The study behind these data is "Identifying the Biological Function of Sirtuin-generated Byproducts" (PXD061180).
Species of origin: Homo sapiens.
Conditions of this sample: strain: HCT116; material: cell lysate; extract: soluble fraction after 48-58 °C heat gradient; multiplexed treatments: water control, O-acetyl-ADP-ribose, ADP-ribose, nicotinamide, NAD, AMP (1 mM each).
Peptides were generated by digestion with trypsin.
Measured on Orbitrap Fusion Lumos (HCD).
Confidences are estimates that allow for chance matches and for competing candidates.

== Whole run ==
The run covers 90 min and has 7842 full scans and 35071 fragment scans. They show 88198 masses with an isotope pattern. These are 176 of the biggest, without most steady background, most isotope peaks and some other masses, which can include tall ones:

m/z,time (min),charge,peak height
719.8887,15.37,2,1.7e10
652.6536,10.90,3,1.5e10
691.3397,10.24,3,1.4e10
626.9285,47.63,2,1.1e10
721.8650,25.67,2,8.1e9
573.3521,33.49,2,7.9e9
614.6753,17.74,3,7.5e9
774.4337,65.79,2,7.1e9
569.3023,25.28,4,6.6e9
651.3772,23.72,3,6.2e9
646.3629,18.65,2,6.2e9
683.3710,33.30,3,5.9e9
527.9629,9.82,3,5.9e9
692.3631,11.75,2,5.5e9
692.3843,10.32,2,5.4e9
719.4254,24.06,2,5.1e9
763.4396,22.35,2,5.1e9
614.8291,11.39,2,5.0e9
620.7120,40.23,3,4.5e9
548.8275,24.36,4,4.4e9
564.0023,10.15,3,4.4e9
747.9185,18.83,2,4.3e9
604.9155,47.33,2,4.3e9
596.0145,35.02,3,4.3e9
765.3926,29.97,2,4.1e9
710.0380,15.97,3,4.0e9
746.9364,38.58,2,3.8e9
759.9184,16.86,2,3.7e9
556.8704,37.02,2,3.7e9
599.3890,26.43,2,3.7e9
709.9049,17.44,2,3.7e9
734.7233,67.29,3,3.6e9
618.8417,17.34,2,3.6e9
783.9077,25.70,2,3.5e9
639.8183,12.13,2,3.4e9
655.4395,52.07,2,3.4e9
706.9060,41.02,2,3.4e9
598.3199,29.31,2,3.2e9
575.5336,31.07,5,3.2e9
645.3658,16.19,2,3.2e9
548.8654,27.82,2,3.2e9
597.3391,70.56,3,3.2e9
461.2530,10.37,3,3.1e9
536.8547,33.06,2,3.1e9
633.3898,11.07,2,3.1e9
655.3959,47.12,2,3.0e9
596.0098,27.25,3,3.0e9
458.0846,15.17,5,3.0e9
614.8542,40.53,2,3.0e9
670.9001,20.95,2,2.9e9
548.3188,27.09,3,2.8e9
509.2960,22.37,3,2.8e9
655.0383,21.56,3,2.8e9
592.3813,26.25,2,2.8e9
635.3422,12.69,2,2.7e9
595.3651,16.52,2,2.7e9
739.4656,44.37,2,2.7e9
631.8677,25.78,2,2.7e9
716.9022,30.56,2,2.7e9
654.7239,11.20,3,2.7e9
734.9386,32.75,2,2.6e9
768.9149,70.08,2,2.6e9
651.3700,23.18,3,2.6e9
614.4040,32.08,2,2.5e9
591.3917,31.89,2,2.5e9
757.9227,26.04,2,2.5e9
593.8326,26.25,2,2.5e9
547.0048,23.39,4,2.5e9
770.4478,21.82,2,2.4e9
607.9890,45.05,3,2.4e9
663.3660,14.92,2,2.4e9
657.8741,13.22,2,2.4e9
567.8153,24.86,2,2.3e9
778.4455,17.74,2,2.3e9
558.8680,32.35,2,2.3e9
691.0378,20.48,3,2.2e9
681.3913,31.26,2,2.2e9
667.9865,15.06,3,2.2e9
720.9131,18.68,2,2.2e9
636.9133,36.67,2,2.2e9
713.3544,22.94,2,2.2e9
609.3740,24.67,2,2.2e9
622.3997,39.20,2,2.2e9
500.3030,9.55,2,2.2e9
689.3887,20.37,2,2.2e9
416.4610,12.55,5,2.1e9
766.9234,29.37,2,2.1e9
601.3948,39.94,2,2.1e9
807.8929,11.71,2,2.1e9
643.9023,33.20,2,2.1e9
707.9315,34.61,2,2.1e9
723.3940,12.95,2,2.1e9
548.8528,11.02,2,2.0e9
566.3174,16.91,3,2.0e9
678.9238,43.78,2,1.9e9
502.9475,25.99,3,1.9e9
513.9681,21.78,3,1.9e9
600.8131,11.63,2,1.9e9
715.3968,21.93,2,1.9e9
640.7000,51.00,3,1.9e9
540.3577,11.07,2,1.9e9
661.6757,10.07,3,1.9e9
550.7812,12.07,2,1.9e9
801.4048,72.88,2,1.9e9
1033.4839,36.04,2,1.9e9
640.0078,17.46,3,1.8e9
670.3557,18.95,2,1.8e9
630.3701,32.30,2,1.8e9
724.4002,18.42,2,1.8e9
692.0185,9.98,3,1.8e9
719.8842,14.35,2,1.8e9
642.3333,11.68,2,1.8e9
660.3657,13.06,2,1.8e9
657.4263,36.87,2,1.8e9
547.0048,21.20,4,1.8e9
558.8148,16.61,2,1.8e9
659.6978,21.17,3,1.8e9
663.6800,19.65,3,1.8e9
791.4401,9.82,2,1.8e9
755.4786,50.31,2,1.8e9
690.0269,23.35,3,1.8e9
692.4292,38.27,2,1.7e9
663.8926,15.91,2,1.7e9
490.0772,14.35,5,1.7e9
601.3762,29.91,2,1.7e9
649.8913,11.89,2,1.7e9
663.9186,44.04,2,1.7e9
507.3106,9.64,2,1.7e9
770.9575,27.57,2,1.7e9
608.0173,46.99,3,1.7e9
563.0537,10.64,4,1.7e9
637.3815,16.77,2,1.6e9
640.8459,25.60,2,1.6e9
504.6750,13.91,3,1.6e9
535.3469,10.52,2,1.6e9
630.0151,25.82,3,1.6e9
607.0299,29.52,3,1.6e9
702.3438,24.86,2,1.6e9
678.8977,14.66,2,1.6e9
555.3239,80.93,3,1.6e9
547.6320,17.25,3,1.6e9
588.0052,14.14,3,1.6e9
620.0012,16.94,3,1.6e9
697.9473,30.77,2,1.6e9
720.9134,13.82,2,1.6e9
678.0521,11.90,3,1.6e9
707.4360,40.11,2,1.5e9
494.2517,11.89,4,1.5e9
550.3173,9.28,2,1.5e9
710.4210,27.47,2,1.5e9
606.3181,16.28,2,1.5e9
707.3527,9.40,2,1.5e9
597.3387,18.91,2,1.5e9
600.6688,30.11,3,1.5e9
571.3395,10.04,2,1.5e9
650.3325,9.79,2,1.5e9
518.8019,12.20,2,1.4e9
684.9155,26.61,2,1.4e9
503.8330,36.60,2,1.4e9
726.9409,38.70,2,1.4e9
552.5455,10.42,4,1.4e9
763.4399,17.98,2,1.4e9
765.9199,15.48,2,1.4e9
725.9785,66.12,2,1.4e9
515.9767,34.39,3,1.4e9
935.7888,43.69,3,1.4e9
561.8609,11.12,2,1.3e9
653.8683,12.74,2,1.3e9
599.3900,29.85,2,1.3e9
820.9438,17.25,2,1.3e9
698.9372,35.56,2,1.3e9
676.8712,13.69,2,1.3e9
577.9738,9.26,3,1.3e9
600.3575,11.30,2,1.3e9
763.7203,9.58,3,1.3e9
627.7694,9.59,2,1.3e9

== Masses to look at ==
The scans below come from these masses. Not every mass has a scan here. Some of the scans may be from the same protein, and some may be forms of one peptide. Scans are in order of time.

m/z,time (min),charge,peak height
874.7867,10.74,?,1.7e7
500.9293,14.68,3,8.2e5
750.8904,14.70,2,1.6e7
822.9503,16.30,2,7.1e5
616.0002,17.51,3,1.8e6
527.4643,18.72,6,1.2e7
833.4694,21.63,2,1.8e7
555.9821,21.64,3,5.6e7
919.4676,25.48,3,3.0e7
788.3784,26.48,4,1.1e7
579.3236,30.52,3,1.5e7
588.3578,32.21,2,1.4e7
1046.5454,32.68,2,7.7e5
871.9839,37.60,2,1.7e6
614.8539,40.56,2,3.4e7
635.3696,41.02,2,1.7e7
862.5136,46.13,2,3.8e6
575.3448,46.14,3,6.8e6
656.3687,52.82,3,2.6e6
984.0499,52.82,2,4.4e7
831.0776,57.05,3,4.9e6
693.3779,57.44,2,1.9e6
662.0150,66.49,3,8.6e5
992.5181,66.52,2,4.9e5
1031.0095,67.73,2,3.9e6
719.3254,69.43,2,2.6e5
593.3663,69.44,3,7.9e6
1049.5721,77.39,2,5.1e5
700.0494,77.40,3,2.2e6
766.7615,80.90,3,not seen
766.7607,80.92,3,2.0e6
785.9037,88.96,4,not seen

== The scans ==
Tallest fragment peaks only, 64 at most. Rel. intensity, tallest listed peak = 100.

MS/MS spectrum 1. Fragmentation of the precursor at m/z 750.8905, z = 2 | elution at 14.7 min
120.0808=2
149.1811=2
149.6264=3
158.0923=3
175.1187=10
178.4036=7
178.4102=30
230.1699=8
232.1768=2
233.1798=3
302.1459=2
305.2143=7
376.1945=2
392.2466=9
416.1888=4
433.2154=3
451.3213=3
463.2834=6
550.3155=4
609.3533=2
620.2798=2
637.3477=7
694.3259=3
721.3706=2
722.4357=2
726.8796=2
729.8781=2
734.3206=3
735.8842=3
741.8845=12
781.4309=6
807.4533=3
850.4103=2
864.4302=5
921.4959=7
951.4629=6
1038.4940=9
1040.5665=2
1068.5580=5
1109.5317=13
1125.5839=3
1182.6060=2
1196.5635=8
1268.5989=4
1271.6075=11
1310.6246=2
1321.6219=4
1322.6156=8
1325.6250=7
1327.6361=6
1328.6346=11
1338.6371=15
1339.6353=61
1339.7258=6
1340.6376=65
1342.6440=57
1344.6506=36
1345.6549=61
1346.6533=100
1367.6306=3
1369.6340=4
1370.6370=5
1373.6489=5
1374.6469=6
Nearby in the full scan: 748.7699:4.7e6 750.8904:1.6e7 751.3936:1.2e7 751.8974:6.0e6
Likeliest peptide: [+304.2071]-SASSLGGGFGGGSR
Confidence: 0.99
From: Keratin, type I cytoskeletal 9 (KRT9, P35527) (or a close relative), a common contaminant
Assignments:
120.0808	imm(F)
158.0923	y1-NH3
175.1187	y1
302.1459	y3-NH3
305.2143	whole tag
376.1945	y4
392.2466	b1
416.1888	y5-NH3
433.2154	y5
463.2834	b2
550.3155	b3
609.3533	a4
620.2798	y7-NH3
637.3477	b4
694.3259	y8
734.3206	y9-NH3
741.8845	precursor-H2O++
807.4533	b6
864.4302	y10
921.4959	b8
951.4629	y11
1038.4940	y12
1040.5665	a9
1068.5580	b9
1109.5317	y13
1125.5839	b10
1182.6060	b11

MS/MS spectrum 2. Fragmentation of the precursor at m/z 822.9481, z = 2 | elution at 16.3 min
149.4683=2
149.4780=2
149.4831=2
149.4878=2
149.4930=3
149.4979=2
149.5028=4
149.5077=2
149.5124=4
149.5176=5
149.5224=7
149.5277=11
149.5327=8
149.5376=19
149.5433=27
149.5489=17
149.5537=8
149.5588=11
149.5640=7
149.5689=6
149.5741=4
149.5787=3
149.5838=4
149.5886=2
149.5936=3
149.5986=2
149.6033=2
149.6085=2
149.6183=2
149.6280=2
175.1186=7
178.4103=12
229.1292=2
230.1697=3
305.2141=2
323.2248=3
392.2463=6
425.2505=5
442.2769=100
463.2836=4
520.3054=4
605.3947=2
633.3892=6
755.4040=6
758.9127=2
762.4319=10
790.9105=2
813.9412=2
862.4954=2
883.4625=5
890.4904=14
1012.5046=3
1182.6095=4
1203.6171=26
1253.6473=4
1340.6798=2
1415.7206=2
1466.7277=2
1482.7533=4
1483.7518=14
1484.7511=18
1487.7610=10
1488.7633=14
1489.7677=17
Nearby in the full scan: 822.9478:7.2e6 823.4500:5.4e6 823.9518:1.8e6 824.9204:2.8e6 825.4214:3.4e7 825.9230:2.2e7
Likeliest peptide: [+304.2071]-SAGLEQPTDPVAR
Confidence: 0.99
From: Transforming acidic coiled-coil-containing protein 1 (TACC1, O75410)
Assignments:
175.1186	y1
229.1292	y2-NH3
305.2141	whole tag
392.2463	b1
425.2505	y4-NH3
442.2769	y4
463.2836	b2
520.3054	b3
605.3947	a4
633.3892	b4
755.4040	y7
762.4319	b5
813.9412	precursor-H2O++
862.4954	a6
883.4625	y8
890.4904	b6
1012.5046	y9
1182.6095	y11
1203.6171	b9
1253.6473	y12

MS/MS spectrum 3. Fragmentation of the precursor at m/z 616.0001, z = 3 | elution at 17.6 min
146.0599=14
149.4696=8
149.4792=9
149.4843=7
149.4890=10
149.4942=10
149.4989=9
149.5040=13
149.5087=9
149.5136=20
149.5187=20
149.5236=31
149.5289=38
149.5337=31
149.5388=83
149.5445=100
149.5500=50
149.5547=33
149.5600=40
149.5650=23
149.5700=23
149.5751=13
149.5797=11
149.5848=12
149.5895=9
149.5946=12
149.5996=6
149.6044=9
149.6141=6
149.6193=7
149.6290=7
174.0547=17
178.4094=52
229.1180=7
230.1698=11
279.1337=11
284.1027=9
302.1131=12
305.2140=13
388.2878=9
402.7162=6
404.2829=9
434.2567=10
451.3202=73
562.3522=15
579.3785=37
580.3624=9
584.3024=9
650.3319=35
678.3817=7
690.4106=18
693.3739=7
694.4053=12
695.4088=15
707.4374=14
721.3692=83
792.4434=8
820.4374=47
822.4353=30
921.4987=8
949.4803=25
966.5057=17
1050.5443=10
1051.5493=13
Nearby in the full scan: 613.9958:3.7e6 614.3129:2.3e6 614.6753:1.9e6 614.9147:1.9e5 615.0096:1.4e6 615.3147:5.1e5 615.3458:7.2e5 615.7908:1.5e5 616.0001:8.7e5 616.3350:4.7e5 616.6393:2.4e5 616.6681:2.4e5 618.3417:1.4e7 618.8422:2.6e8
Likeliest peptide: not identified

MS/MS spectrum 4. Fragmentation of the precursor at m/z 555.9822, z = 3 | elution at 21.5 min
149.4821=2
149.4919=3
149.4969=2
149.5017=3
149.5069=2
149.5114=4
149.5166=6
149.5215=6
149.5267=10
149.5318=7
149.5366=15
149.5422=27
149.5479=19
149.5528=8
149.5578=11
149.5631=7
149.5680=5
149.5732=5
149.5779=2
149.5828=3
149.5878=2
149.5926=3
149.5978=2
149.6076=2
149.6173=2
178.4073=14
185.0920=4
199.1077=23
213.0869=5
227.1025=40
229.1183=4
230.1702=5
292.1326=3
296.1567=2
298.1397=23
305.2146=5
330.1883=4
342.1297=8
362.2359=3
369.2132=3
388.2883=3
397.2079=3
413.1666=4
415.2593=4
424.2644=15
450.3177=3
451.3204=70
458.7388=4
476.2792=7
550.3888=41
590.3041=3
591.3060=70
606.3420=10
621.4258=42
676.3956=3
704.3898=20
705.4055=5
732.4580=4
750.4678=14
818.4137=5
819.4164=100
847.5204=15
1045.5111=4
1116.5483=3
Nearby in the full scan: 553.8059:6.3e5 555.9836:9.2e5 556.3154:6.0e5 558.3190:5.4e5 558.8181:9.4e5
Likeliest peptide: [+304.2071]-GNDIDPEAVK[+304.2071]
Confidence: 0.99
From: Hepatocyte growth factor receptor (MET, P08581)
Assignments:
185.0920	internal DP-CO
199.1077	internal PE-CO
213.0869	internal DP
227.1025	internal PE
229.1183	internal DI
298.1397	internal PEA
305.2146	whole tag
342.1297	internal DPE
362.2359	b1
397.2079	internal PEAV
413.1666	internal DPEA
415.2593	y5-H2O++
424.2644	y5++
451.3204	y1
476.2792	b2
550.3888	y2
591.3060	b3
621.4258	y3
676.3956	a4
704.3898	b4
732.4580	y4-H2O
750.4678	y4
819.4164	b5
847.5204	y5
1045.5111	b7
1116.5483	b8

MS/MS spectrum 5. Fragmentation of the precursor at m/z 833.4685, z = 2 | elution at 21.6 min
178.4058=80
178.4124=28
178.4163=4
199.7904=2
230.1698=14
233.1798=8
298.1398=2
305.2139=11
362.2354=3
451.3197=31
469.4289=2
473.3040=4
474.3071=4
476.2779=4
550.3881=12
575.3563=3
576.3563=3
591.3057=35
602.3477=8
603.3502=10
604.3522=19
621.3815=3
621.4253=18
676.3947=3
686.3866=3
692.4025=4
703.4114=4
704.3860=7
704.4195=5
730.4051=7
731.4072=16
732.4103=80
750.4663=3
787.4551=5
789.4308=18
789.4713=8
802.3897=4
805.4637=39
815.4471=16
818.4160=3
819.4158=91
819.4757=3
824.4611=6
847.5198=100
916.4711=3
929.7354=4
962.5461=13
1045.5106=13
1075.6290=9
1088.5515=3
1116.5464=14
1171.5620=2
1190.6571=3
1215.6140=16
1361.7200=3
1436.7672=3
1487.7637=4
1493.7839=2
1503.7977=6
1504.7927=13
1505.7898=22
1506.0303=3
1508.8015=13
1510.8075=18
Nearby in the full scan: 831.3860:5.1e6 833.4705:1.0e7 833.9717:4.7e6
The same neutral mass as scan 4, in a different charge state and at about the same time. Recurring here: that scan's b5, b7, b8, y1, y2, y3, y4 and y5.
Likeliest peptide: [+304.2071]-GNDIDPEAVK[+304.2071]
Confidence: 0.99
From: Hepatocyte growth factor receptor (MET, P08581)
Assignments:
298.1398	internal PEA
305.2139	whole tag
362.2354	b1
451.3197	y1
476.2779	b2
550.3881	y2
591.3057	b3
621.4253	y3
676.3947	a4
704.3860	b4
750.4663	y4
802.3897	b5-NH3
819.4158	b5
824.4611	precursor-H2O++
847.5198	y5
916.4711	b6
962.5461	y6
1045.5106	b7
1075.6290	y7
1088.5515	a8
1116.5464	b8
1190.6571	y8
1215.6140	b9

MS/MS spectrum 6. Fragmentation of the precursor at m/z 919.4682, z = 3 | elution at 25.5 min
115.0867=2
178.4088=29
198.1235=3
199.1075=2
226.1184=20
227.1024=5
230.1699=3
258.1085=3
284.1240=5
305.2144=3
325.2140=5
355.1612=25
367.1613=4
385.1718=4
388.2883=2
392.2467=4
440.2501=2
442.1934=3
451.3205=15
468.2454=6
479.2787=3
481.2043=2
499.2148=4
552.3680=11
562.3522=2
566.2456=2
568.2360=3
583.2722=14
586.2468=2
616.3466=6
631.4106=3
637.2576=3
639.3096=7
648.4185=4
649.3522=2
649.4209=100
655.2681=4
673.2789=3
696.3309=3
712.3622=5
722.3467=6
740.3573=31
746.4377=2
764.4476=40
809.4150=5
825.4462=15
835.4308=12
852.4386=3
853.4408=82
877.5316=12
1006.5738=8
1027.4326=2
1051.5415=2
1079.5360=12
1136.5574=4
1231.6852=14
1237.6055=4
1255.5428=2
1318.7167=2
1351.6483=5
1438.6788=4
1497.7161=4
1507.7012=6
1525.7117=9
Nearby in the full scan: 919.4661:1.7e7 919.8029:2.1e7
Likeliest peptide: [+304.2071]-SSC[+57.0215]TLPEGTNSSPQEIDPTK[+304.2071]
Confidence: 0.99
From: Transmembrane 9 superfamily member 4 (TM9SF4, Q92544)
Assignments:
198.1235	internal PQ-CO
199.1075	internal PT
226.1184	internal PQ
227.1024	internal PE
258.1085	internal QE
284.1240	internal PEG
305.2144	whole tag
325.2140	y3++
355.1612	internal PQE
385.1718	internal PEGT
392.2467	b1
442.1934	internal SPQE
451.3205	y1
468.2454	internal PQEI
479.2787	b2
499.2148	internal PEGTN
552.3680	y2
583.2722	internal PQEID
586.2468	internal PEGTNS
616.3466	y8++
631.4106	y3-H2O
639.3096	b3
649.4209	y3
712.3622	a4
722.3467	b4-H2O
740.3573	b4
746.4377	y4-H2O
764.4476	y4
825.4462	a5
835.4308	b5-H2O
853.4408	b5
877.5316	y5
1006.5738	y6
1051.5415	a7
1079.5360	b7
1136.5574	b8
1231.6852	y8
1237.6055	b9
1318.7167	y9
1351.6483	b10
1438.6788	b11
1497.7161	a12
1507.7012	b12-H2O
1525.7117	b12

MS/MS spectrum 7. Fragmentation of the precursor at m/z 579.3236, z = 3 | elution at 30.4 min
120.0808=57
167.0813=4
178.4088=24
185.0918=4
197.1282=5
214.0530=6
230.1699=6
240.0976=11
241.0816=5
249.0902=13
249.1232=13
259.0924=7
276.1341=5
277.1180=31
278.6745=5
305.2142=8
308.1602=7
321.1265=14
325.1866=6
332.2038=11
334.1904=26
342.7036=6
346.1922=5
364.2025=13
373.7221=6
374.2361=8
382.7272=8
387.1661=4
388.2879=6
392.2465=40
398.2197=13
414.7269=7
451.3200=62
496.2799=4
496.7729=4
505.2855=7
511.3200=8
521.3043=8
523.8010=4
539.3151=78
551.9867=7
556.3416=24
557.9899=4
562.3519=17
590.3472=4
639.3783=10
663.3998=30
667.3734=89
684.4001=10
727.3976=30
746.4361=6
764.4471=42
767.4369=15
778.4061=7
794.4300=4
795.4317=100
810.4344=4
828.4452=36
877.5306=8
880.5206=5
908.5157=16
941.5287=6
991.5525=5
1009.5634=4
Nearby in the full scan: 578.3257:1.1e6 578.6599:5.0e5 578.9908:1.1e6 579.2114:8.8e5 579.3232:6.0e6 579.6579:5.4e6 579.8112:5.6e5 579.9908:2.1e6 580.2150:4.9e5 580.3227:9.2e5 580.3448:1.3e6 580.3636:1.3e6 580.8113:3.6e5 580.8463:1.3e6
Likeliest peptide: [+304.2071]-SFQQLTM[+15.9949]EK[+304.2071]
Confidence: 0.99
From: Transforming acidic coiled-coil-containing protein 1 (TACC1, O75410)
Assignments:
120.0808	imm(F)
249.0902	internal TM[+15.9949]
276.1341	internal FQ
305.2142	whole tag
332.2038	y3-CH4SO++
364.2025	y3++
382.7272	y4-CH4SO++
392.2465	b1
414.7269	y4++
451.3200	y1
511.3200	a2
521.3043	b2-H2O
539.3151	b2
557.9899	precursor-CH4SO+++
562.3519	y2-H2O
639.3783	a3
663.3998	y3-CH4SO
667.3734	b3
727.3976	y3
764.4471	y4-CH4SO
767.4369	a4
778.4061	b4-NH3
795.4317	b4
810.4344	y4-H2O
828.4452	y4
877.5306	y5-CH4SO
880.5206	a5
908.5157	b5
941.5287	y5
991.5525	b6-H2O
1009.5634	b6

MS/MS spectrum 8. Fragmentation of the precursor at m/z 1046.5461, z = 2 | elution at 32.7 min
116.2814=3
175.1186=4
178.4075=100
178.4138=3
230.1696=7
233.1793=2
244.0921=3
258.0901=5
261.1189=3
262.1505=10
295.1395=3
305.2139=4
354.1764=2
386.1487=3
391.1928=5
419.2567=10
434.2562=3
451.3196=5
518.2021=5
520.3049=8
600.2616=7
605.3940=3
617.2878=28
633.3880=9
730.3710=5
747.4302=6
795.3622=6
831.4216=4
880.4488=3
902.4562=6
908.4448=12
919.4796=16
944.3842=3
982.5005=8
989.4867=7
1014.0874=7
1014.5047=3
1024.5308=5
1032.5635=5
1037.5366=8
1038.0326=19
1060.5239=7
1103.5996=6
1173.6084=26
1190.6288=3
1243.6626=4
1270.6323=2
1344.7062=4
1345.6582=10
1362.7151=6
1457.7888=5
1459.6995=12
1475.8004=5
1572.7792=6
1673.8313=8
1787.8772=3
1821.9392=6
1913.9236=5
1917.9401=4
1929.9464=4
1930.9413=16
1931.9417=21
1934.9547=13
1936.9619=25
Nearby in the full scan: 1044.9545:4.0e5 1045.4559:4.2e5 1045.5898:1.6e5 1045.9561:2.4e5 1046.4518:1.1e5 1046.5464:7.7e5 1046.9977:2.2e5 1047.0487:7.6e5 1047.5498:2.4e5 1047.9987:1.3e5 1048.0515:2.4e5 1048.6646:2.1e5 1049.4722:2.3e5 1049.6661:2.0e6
Likeliest peptide: [+304.2071]-NTLNGDLASATIPEESR
Confidence: 0.99
From: Pleckstrin homology domain-containing family A member 3 (PLEKHA3, Q9HB20)
Assignments:
175.1186	y1
262.1505	y2
305.2139	whole tag
391.1928	y3
419.2567	b1
520.3049	b2
600.2616	y5-NH3
605.3940	a3
617.2878	y5
633.3880	b3
730.3710	y6
747.4302	b4
831.4216	y7
902.4562	y8
919.4796	b6
989.4867	y9
1032.5635	b7
1037.5366	precursor-H2O++
1038.0326	precursor-NH3++
1060.5239	y10
1103.5996	b8
1173.6084	y11
1190.6288	b9
1243.6626	b10-H2O
1270.6323	y12-H2O
1344.7062	b11-H2O
1345.6582	y13
1362.7151	b11
1457.7888	b12-H2O
1459.6995	y14
1475.8004	b12
1572.7792	y15
1673.8313	y16

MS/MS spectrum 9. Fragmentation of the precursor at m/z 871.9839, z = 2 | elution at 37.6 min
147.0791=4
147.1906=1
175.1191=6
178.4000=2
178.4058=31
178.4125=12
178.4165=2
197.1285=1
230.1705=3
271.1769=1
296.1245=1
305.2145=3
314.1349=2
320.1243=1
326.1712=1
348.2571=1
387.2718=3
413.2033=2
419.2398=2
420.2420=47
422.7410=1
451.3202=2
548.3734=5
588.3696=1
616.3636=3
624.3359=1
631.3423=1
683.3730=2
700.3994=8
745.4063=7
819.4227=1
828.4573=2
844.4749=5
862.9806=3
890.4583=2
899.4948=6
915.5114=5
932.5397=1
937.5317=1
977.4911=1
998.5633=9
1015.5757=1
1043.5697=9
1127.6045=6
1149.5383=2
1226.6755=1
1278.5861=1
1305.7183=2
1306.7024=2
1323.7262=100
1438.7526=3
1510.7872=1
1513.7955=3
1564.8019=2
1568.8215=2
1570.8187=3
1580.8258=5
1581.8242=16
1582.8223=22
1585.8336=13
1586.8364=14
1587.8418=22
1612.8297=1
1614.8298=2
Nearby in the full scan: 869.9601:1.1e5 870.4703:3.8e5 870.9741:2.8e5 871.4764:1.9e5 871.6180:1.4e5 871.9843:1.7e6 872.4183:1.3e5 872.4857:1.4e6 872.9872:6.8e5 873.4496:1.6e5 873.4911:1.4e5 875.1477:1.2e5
Likeliest peptide: [+304.2071]-DPVEVAQPSEVLR
Confidence: 0.99
From: ETS-related transcription factor Elf-1 (ELF1, P32519)
Assignments:
175.1191	y1
197.1285	internal PV
271.1769	y2-NH3
296.1245	internal PSE-H2O
305.2145	whole tag
314.1349	internal PSE
326.1712	internal PVE
387.2718	y3
413.2033	internal PSEV
420.2420	b1
588.3696	a3
616.3636	b3
624.3359	internal PVEVAQ
683.3730	y6-NH3
700.3994	y6
745.4063	b4
828.4573	y7
844.4749	b5
862.9806	precursor-H2O++
899.4948	y8
915.5114	b6
998.5633	y9
1015.5757	a7
1043.5697	b7
1127.6045	y10
1226.6755	y11
1305.7183	y12-H2O
1306.7024	y12-NH3
1323.7262	y12
1438.7526	b11-NH3

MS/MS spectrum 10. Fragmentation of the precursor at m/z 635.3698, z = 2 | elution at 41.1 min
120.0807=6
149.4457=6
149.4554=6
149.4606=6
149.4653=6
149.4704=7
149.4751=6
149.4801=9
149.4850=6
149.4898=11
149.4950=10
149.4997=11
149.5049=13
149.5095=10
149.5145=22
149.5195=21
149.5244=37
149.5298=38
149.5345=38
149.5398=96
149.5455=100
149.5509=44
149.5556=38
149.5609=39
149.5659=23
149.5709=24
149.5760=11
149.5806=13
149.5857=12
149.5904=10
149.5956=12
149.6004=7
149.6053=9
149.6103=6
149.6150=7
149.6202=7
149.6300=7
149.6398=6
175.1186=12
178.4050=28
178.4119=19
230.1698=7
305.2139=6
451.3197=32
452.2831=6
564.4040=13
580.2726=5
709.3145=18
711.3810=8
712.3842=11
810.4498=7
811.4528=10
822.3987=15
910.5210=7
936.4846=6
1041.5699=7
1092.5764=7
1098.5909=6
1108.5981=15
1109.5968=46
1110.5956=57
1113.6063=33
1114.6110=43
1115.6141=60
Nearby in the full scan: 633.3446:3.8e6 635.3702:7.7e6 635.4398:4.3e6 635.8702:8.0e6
Likeliest peptide: [+304.2071]-FMQVVVSR
Confidence: 0.90
From: Hepatocyte growth factor receptor (MET, P08581)
Assignments:
120.0807	imm(F)
175.1186	y1
305.2139	whole tag
452.2831	b1
711.3810	b3
810.4498	b4

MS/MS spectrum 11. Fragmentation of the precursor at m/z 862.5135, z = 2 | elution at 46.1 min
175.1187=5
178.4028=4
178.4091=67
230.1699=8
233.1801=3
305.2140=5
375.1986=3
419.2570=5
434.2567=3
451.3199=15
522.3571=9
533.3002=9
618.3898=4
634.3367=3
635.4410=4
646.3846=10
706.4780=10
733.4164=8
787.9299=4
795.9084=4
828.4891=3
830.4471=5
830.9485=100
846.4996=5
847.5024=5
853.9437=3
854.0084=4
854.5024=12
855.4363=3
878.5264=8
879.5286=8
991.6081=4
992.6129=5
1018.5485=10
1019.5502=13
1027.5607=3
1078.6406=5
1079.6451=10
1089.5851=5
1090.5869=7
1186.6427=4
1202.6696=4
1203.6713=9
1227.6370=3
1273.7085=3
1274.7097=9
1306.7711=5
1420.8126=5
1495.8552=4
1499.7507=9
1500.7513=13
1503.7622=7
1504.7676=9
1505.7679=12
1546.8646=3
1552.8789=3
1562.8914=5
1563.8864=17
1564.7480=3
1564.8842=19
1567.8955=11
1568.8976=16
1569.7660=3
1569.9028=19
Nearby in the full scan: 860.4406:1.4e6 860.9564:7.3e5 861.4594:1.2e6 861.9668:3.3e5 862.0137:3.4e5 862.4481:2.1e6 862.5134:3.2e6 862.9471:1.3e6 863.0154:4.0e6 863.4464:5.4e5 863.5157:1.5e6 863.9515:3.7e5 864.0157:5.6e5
Likeliest peptide: [+304.2071]-NNLSLGDALAK[+304.2071]
Confidence: 0.99
From: Patatin-like phospholipase domain-containing protein 2 (PNPLA2, Q96AD5)
Assignments:
305.2140	whole tag
419.2570	b1
451.3199	y1
522.3571	y2
533.3002	b2
618.3898	a3
635.4410	y3
646.3846	b3
706.4780	y4
733.4164	b4
828.4891	b5-H2O
846.4996	b5
847.5024	b5 M+1
878.5264	y6
879.5286	y6 M+1
991.6081	y7
1018.5485	b7
1019.5502	b7 M+1
1078.6406	y8
1089.5851	b8
1202.6696	b9
1273.7085	b10

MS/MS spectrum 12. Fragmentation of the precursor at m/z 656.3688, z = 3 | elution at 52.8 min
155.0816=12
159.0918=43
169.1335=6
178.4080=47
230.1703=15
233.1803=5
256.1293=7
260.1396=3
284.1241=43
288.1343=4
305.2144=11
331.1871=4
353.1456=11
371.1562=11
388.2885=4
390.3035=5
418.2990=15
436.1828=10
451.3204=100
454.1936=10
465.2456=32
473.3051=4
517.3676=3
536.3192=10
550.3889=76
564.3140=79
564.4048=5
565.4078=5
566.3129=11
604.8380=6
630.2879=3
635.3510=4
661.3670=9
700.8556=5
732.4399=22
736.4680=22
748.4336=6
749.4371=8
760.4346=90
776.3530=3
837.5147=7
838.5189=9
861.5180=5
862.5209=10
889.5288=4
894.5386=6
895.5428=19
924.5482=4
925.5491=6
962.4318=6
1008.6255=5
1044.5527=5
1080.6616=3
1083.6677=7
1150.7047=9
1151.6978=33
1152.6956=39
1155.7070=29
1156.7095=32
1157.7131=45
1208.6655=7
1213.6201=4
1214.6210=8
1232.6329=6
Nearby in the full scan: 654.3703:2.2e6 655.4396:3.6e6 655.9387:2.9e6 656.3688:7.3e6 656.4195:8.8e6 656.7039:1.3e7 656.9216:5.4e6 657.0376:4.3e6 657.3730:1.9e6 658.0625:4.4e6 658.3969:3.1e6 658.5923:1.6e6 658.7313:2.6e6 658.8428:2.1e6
Likeliest peptide: [+304.2071]-C[+57.0215]VPVPGESTWVK[+304.2071]
Confidence: 0.99
From: Mini-chromosome maintenance complex-binding protein (MCMBP, Q9BTE3)
Assignments:
155.0816	internal PG
159.0918	imm(W)
260.1396	internal TW-CO
284.1241	internal PGE
288.1343	internal TW
305.2144	whole tag
371.1562	internal PGES
451.3204	y1
465.2456	b1
536.3192	a2
550.3889	y2
564.3140	b2
661.3670	b3
732.4399	a4
736.4680	y3
760.4346	b4
837.5147	y4
924.5482	y5
1213.6201	b9-H2O

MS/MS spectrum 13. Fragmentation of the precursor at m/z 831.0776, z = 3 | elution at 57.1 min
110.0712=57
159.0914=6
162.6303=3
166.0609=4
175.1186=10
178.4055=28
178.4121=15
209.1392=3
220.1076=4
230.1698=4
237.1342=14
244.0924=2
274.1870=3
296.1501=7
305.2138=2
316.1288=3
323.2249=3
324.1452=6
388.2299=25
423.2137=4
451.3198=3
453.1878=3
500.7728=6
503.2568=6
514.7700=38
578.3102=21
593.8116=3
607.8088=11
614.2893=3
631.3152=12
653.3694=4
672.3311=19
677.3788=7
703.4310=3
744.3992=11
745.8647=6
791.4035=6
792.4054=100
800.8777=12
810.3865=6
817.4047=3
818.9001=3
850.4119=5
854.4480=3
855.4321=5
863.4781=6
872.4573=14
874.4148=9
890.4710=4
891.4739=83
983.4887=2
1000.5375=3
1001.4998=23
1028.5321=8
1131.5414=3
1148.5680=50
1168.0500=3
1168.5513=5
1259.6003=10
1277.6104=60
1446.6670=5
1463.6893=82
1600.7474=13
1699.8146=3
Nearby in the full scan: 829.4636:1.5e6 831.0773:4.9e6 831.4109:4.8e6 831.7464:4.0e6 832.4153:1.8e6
Likeliest peptide: [+304.2071]-GTDVDVHWEFEQIQDNVR
Confidence: 0.99
From: Solute carrier family 2, facilitated glucose transporter member 6 (SLC2A6, Q9UGQ3)
Assignments:
110.0712	imm(H)
159.0914	imm(W)
175.1186	y1
209.1392	internal VH-CO
237.1342	internal VH
244.0924	internal QD
274.1870	y2
296.1501	internal HW-CO
305.2138	whole tag
316.1288	internal WE
324.1452	internal HW
388.2299	y3
423.2137	internal VHW
453.1878	internal HWE
503.2568	y4
514.7700	b7++
578.3102	b3
607.8088	b8++
614.2893	y5-NH3
631.3152	y5
672.3311	b9++
677.3788	b4
744.3992	y6
745.8647	b10++
792.4054	b5
800.8777	y12++
810.3865	b11++
850.4119	y13++
854.4480	y7-H2O
855.4321	y7-NH3
863.4781	a6
872.4573	y7
874.4148	b12++
891.4739	b6
983.4887	y8-H2O
1000.5375	a7
1001.4998	y8
1028.5321	b7
1131.5414	y9-NH3
1148.5680	y9
1259.6003	y10-H2O
1277.6104	y10
1446.6670	y11-NH3
1463.6893	y11
1600.7474	y12
1699.8146	y13

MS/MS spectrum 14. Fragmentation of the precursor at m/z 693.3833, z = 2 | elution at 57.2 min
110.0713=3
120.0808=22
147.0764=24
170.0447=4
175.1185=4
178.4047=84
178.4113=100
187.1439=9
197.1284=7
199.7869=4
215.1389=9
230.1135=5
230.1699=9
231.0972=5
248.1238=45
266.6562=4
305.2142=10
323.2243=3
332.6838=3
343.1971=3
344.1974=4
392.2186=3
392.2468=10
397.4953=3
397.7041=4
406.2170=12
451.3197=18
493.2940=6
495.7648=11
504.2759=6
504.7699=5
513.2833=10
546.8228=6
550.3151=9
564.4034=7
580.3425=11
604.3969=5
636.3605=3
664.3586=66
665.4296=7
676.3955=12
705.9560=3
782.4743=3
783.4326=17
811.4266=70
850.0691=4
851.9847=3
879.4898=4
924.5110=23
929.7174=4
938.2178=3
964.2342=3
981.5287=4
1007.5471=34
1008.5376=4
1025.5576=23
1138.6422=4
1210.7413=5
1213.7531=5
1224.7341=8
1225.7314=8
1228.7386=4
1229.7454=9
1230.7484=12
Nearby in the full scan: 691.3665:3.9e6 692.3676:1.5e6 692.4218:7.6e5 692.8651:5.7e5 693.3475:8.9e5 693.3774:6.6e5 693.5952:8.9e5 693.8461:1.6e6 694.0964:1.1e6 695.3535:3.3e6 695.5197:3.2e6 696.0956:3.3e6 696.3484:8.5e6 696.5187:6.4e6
Likeliest peptide: [+304.2071]-STGNFLTLTQ
Confidence: 0.99
From: Leucine--tRNA ligase, cytoplasmic (LARS1, Q9P2J5)
Assignments:
120.0808	imm(F)
147.0764	y1
187.1439	internal LT-CO
197.1284	internal LT-H2O
215.1389	internal LT
230.1135	y2-H2O
231.0972	y2-NH3
248.1238	y2
305.2142	whole tag
343.1971	y3-H2O
392.2468	b1
493.2940	b2
550.3151	b3
636.3605	a4
664.3586	b4
783.4326	a5
811.4266	b5
924.5110	b6
1007.5471	b7-H2O
1008.5376	b7-NH3
1025.5576	b7
1138.6422	b8

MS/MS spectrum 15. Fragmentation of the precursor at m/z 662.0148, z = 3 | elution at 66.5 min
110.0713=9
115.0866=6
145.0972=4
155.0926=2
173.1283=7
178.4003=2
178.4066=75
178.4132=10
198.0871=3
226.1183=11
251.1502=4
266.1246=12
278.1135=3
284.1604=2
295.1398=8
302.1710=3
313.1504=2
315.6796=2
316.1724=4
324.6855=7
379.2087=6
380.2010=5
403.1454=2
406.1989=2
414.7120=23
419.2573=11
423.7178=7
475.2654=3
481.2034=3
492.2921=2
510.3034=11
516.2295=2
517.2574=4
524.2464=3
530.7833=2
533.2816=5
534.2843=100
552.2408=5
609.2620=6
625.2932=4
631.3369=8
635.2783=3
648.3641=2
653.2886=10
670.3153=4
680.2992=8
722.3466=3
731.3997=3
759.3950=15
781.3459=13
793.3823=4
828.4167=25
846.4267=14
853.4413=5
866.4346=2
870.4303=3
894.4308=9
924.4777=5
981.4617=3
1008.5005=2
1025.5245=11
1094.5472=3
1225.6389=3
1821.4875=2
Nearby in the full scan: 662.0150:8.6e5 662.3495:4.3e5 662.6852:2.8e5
Likeliest peptide: [+304.2071]-NDPQSITADDLHQLL
Confidence: 0.99
From: Mini-chromosome maintenance complex-binding protein (MCMBP, Q9BTE3)
Assignments:
110.0713	imm(H)
226.1183	internal PQ
251.1502	internal LH
266.1246	internal HQ
284.1604	internal SIT-H2O
295.1398	internal PQS-H2O
302.1710	internal SIT
313.1504	internal PQS
379.2087	internal LHQ
403.1454	internal TADD
419.2573	b1
481.2034	internal DDLH
492.2921	y4-H2O
510.3034	y4
517.2574	b2-NH3
534.2843	b2
631.3369	b3
731.3997	a4
759.3950	b4
828.4167	b5-H2O
846.4267	b5
853.4413	y7
870.4303	b13++
924.4777	y8
1008.5005	y9-NH3
1025.5245	y9
1225.6389	y11

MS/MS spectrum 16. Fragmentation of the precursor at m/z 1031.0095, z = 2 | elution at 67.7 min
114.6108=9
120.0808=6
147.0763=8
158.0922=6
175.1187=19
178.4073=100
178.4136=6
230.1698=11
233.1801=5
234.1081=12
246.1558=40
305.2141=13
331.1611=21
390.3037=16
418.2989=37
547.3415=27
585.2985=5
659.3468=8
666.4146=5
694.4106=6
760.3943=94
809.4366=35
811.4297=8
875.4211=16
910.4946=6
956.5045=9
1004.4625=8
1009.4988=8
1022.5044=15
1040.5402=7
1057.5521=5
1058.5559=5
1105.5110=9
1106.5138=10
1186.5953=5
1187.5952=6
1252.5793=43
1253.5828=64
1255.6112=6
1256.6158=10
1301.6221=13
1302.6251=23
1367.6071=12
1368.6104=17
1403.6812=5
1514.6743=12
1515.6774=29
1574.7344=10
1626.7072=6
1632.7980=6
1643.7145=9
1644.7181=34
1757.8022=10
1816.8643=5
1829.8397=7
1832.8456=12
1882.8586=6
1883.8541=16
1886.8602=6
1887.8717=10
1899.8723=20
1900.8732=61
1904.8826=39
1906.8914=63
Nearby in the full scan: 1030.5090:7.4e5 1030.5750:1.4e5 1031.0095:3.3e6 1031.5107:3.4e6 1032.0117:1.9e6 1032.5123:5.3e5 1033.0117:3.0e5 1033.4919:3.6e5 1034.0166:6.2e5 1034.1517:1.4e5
Likeliest peptide: [+304.2071]-LEFDFTEDTGNIEAR
Confidence: 0.99
From: Transforming acidic coiled-coil-containing protein 1 (TACC1, O75410)
Assignments:
120.0808	imm(F)
158.0922	y1-NH3
175.1187	y1
246.1558	y2
305.2141	whole tag
390.3037	a1
418.2989	b1
547.3415	b2
585.2985	y5-NH3
659.3468	y6
666.4146	a3
694.4106	b3
760.3943	y7
809.4366	b4
875.4211	y8
956.5045	b5
1004.4625	y9
1057.5521	b6
1058.5559	b6 M+1
1105.5110	y10
1106.5138	y10 M+1
1186.5953	b7
1187.5952	b7 M+1
1252.5793	y11
1253.5828	y11 M+1
1301.6221	b8
1367.6071	y12
1368.6104	y12 M+1
1514.6743	y13
1643.7145	y14

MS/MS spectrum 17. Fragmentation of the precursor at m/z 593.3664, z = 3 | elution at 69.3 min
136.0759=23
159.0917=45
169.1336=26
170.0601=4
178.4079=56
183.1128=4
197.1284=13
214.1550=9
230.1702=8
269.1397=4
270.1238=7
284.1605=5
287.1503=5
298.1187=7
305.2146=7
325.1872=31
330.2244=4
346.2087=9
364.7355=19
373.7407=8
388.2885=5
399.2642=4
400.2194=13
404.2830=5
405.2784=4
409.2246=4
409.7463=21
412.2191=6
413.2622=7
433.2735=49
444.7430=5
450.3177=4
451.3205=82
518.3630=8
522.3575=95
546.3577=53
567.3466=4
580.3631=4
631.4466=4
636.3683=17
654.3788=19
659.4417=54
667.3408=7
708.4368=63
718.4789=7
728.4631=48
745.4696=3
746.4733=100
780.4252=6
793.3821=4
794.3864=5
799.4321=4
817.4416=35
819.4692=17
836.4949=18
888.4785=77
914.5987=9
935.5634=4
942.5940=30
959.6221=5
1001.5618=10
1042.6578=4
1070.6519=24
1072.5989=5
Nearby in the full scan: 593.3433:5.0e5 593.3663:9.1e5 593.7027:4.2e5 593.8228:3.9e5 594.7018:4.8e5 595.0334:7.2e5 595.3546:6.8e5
Likeliest peptide: [+304.2071]-QILSPVQWAK[+304.2071]
Confidence: 0.99
From: Transforming acidic coiled-coil-containing protein 1 (TACC1, O75410)
Assignments:
159.0917	imm(W)
169.1336	internal PV-CO
197.1284	internal PV
284.1605	internal SPV
305.2146	whole tag
325.1872	internal PVQ
346.2087	y3-NH3++
405.2784	a1
412.2191	internal SPVQ
433.2735	b1
451.3205	y1
518.3630	a2
522.3575	y2
546.3577	b2
631.4466	a3
659.4417	b3
708.4368	y3
718.4789	a4
728.4631	b4-H2O
746.4733	b4
819.4692	y4-NH3
836.4949	y4
914.5987	a6
935.5634	y5
942.5940	b6
1042.6578	a7
1070.6519	b7

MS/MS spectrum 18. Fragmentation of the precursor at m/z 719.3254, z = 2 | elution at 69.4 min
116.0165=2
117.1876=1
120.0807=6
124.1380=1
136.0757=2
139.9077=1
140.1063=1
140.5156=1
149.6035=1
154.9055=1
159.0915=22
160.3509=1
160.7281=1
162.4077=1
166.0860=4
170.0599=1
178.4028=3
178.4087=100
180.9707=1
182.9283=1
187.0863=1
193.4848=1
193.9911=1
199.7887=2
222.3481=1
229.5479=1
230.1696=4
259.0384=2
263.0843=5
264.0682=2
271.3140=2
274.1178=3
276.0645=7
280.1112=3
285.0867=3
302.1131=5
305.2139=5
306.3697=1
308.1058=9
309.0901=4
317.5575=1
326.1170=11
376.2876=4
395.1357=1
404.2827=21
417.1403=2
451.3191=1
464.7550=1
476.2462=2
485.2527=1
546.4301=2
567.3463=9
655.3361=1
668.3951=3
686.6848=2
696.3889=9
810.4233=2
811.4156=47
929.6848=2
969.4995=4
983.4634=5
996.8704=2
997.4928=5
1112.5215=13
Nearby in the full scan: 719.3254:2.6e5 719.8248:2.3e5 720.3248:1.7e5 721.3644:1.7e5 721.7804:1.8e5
Likeliest peptide: [+304.2071]-VYEDWDC[+57.0215]F
Confidence: 0.90
From: Mini-chromosome maintenance complex-binding protein (MCMBP, Q9BTE3)
Assignments:
120.0807	imm(F)
136.0757	imm(Y)
159.0915	imm(W)
166.0860	y1
274.1178	internal DW-CO
276.0645	internal DC[+57.0215]
302.1131	internal DW
305.2139	whole tag
308.1058	y2-H2O
326.1170	y2
376.2876	a1
404.2827	b1
417.1403	internal DWD
567.3463	b2
668.3951	a3
696.3889	b3
811.4156	b4
969.4995	a5
997.4928	b5
1112.5215	b6

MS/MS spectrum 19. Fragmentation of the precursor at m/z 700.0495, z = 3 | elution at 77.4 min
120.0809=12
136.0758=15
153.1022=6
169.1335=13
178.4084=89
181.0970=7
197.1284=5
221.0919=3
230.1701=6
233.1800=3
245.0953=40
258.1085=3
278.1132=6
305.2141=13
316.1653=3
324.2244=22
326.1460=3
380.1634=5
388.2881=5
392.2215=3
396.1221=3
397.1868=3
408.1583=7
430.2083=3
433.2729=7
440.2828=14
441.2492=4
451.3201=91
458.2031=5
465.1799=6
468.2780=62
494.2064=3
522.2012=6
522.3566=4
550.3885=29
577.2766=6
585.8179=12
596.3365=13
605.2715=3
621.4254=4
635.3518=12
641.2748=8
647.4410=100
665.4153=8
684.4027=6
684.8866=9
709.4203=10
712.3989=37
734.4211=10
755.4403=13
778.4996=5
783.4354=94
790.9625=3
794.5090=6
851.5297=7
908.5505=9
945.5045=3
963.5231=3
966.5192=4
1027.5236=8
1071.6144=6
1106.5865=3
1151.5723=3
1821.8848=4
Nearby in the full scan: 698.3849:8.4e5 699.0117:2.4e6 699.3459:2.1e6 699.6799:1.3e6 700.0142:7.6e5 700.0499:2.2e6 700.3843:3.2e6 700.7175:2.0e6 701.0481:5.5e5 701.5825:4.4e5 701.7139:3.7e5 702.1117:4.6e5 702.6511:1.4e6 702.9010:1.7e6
Likeliest peptide: [+304.2071]-YPFAPM[+15.9949]YGGFPVK[+304.2071]
Confidence: 0.99
From: DGAT1/2-independent enzyme synthesizing storage lipids (TMEM68, Q96MH6)
Assignments:
120.0809	imm(F)
136.0758	imm(Y)
169.1335	internal PV-CO
197.1284	internal PV
221.0919	internal YG
245.0953	internal PM[+15.9949]
278.1132	internal YGG
305.2141	whole tag
316.1653	internal PFA
324.2244	y3++
408.1583	internal PM[+15.9949]Y
440.2828	a1
451.3201	y1
465.1799	internal PM[+15.9949]YG
468.2780	b1
522.2012	internal PM[+15.9949]YGG
550.3885	y2
647.4410	y3
684.4027	a3
712.3989	b3
755.4403	a4
783.4354	b4
794.5090	y4
851.5297	y5
908.5505	y6
963.5231	b6-CH4SO
1027.5236	b6
1071.6144	y7

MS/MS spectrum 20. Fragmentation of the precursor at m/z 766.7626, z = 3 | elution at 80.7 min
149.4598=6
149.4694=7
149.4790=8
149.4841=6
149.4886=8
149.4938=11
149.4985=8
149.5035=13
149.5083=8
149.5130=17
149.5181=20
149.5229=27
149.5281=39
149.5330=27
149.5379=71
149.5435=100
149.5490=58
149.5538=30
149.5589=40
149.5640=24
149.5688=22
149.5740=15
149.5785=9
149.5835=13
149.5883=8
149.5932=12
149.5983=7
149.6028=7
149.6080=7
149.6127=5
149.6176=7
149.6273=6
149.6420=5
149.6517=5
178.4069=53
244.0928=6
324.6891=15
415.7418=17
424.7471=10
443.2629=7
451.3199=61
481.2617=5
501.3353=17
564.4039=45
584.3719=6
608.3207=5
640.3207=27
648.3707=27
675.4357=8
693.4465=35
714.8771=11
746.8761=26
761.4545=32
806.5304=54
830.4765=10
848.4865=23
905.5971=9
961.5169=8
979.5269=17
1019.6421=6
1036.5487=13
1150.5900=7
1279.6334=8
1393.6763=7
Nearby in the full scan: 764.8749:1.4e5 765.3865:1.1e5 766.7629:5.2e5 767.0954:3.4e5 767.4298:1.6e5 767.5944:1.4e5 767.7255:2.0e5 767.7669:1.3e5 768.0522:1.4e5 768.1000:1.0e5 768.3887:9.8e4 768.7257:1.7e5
Likeliest peptide: [+304.2071]-PVM[+15.9949]ISMGNENVLEIK[+304.2071]
Confidence: 0.99
From: Hepatocyte growth factor receptor (MET, P08581)
Assignments:
451.3199	y1
501.3353	b2
564.4039	y2
584.3719	b3-CH4SO
648.3707	b3
675.4357	y3-H2O
693.4465	y3
761.4545	b4
806.5304	y4
830.4765	b5-H2O
848.4865	b5
905.5971	y5
961.5169	b6-H2O
979.5269	b6
1019.6421	y6
1036.5487	b7
1150.5900	b8
1279.6334	b9
1393.6763	b10

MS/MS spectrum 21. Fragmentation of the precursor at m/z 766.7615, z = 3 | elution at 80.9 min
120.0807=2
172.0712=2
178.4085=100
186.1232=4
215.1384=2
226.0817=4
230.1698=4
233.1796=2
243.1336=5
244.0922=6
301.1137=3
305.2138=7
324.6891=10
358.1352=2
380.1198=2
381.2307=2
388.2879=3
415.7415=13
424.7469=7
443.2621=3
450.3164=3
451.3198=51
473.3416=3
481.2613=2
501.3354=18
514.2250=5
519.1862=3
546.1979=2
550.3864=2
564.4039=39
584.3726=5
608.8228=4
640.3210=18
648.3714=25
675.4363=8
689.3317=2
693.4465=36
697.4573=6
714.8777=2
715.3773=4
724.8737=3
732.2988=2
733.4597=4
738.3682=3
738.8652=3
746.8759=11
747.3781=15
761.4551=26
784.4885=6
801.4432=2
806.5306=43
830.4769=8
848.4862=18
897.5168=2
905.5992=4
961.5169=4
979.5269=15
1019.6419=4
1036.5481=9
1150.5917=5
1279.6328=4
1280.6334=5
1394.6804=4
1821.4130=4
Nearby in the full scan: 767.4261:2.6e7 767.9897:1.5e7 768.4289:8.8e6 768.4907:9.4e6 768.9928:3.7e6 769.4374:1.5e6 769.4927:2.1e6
Same precursor as scan 20 and at about the same time. The peaks in common include scan 20's b8, b9, y1, y2, y3, y4, y5 and y6.
Likeliest peptide: [+304.2071]-PVM[+15.9949]ISMGNENVLEIK[+304.2071]
Confidence: 0.99
From: Hepatocyte growth factor receptor (MET, P08581)
Assignments:
172.0712	internal GN
215.1384	internal LE-CO
226.0817	internal NE-H2O
243.1336	internal LE
244.0922	internal NE
301.1137	internal GNE
305.2138	whole tag
358.1352	internal NEN
451.3198	y1
473.3416	a2
501.3354	b2
564.4039	y2
584.3726	b3-CH4SO
648.3714	b3
675.4363	y3-H2O
693.4465	y3
697.4573	b4-CH4SO
733.4597	a4
761.4551	b4
784.4885	b5-CH4SO
806.5306	y4
830.4769	b5-H2O
848.4862	b5
905.5992	y5
961.5169	b6-H2O
979.5269	b6
1019.6419	y6
1036.5481	b7
1150.5917	b8
1279.6328	b9
1280.6334	b9 M+1

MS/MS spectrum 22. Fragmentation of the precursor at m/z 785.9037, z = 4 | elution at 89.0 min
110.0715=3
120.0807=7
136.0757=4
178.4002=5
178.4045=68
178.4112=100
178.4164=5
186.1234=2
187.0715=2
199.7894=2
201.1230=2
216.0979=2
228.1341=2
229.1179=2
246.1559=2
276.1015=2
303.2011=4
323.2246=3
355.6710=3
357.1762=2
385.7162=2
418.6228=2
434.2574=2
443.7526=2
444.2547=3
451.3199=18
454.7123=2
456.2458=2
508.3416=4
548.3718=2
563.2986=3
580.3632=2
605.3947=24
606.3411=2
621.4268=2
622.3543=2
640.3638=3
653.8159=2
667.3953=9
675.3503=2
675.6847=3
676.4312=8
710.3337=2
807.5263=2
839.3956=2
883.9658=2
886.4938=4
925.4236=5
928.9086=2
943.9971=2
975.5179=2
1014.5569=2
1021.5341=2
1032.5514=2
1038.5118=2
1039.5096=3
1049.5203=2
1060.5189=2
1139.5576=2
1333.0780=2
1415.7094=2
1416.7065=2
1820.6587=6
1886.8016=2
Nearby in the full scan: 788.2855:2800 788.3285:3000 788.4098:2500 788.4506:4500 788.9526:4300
Likeliest peptide: [+304.2071]-EEM[+15.9949]SQLTGQNSGDVNVEINVAPGK[+304.2071]
Confidence: 0.90
From: Keratin, type I cytoskeletal 9 (KRT9, P35527) (or a close relative), a common contaminant
Assignments:
303.2011	y3++
434.2574	b1
451.3199	y1
508.3416	y2
563.2986	b2
605.3947	y3
676.4312	y4
710.3337	b3
925.4236	b5
1038.5118	b6
1139.5576	b7

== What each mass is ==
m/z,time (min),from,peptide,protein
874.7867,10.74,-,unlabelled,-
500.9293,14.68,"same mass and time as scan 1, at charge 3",[+304.2071]-SASSLGGGFGGGSR,"KRT9 (or a close relative), a contaminant"
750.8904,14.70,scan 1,[+304.2071]-SASSLGGGFGGGSR,"KRT9 (or a close relative), a contaminant"
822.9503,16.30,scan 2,[+304.2071]-SAGLEQPTDPVAR,TACC1
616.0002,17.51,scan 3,unlabelled,-
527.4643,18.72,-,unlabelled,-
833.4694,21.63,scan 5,[+304.2071]-GNDIDPEAVK[+304.2071],MET
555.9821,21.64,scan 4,[+304.2071]-GNDIDPEAVK[+304.2071],MET
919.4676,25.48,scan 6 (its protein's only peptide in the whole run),[+304.2071]-SSC[+57.0215]TLPEGTNSSPQEIDPTK[+304.2071],TM9SF4 (rests on one peptide)
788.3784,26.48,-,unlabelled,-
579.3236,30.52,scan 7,[+304.2071]-SFQQLTM[+15.9949]EK[+304.2071],TACC1
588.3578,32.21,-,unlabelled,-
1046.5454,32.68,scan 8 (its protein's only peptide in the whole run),[+304.2071]-NTLNGDLASATIPEESR,PLEKHA3 (rests on one peptide)
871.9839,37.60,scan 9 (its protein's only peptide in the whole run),[+304.2071]-DPVEVAQPSEVLR,ELF1 (rests on one peptide)
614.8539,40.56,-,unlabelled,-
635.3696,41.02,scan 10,[+304.2071]-FMQVVVSR,MET
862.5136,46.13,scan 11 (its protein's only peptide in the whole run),[+304.2071]-NNLSLGDALAK[+304.2071],PNPLA2 (rests on one peptide)
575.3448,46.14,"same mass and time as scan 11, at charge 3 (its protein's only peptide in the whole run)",[+304.2071]-NNLSLGDALAK[+304.2071],PNPLA2 (rests on one peptide)
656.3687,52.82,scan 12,[+304.2071]-C[+57.0215]VPVPGESTWVK[+304.2071],MCMBP
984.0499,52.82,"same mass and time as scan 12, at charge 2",[+304.2071]-C[+57.0215]VPVPGESTWVK[+304.2071],MCMBP
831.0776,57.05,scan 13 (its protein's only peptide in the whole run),[+304.2071]-GTDVDVHWEFEQIQDNVR,SLC2A6 (rests on one peptide)
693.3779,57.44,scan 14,[+304.2071]-STGNFLTLTQ,LARS1
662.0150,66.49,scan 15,[+304.2071]-NDPQSITADDLHQLL,MCMBP
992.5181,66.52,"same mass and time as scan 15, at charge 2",[+304.2071]-NDPQSITADDLHQLL,MCMBP
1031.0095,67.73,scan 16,[+304.2071]-LEFDFTEDTGNIEAR,TACC1
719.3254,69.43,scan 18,[+304.2071]-VYEDWDC[+57.0215]F,MCMBP
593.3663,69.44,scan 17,[+304.2071]-QILSPVQWAK[+304.2071],TACC1
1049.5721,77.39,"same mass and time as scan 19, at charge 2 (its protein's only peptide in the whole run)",[+304.2071]-YPFAPM[+15.9949]YGGFPVK[+304.2071],TMEM68 (rests on one peptide)
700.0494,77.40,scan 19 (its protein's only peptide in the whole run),[+304.2071]-YPFAPM[+15.9949]YGGFPVK[+304.2071],TMEM68 (rests on one peptide)
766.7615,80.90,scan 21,[+304.2071]-PVM[+15.9949]ISMGNENVLEIK[+304.2071],MET
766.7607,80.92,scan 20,[+304.2071]-PVM[+15.9949]ISMGNENVLEIK[+304.2071],MET
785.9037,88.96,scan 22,[+304.2071]-EEM[+15.9949]SQLTGQNSGDVNVEINVAPGK[+304.2071],"KRT9 (or a close relative), a contaminant"

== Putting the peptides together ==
- Scans 1 and 22: 2 peptides of Keratin, type I cytoskeletal 9 (KRT9, P35527), a common contaminant. These scans cover residues 82-95 and 294-317 of its 623 residues.
- Scans 2, 7, 16 and 17: 4 peptides of Transforming acidic coiled-coil-containing protein 1 (TACC1, O75410). These scans cover residues 7-16, 320-334, 361-373 and 666-674 of its 805 residues.
- Scans 4, 5, 10, 20 and 21: 3 peptides of Hepatocyte growth factor receptor (MET, P08581). These scans cover residues 462-469 and 847-871 of its 1390 residues.
- Scans 12, 15 and 18: 3 peptides of Mini-chromosome maintenance complex-binding protein (MCMBP, Q9BTE3). These scans cover residues 131-142, 243-250 and 583-597 of its 642 residues.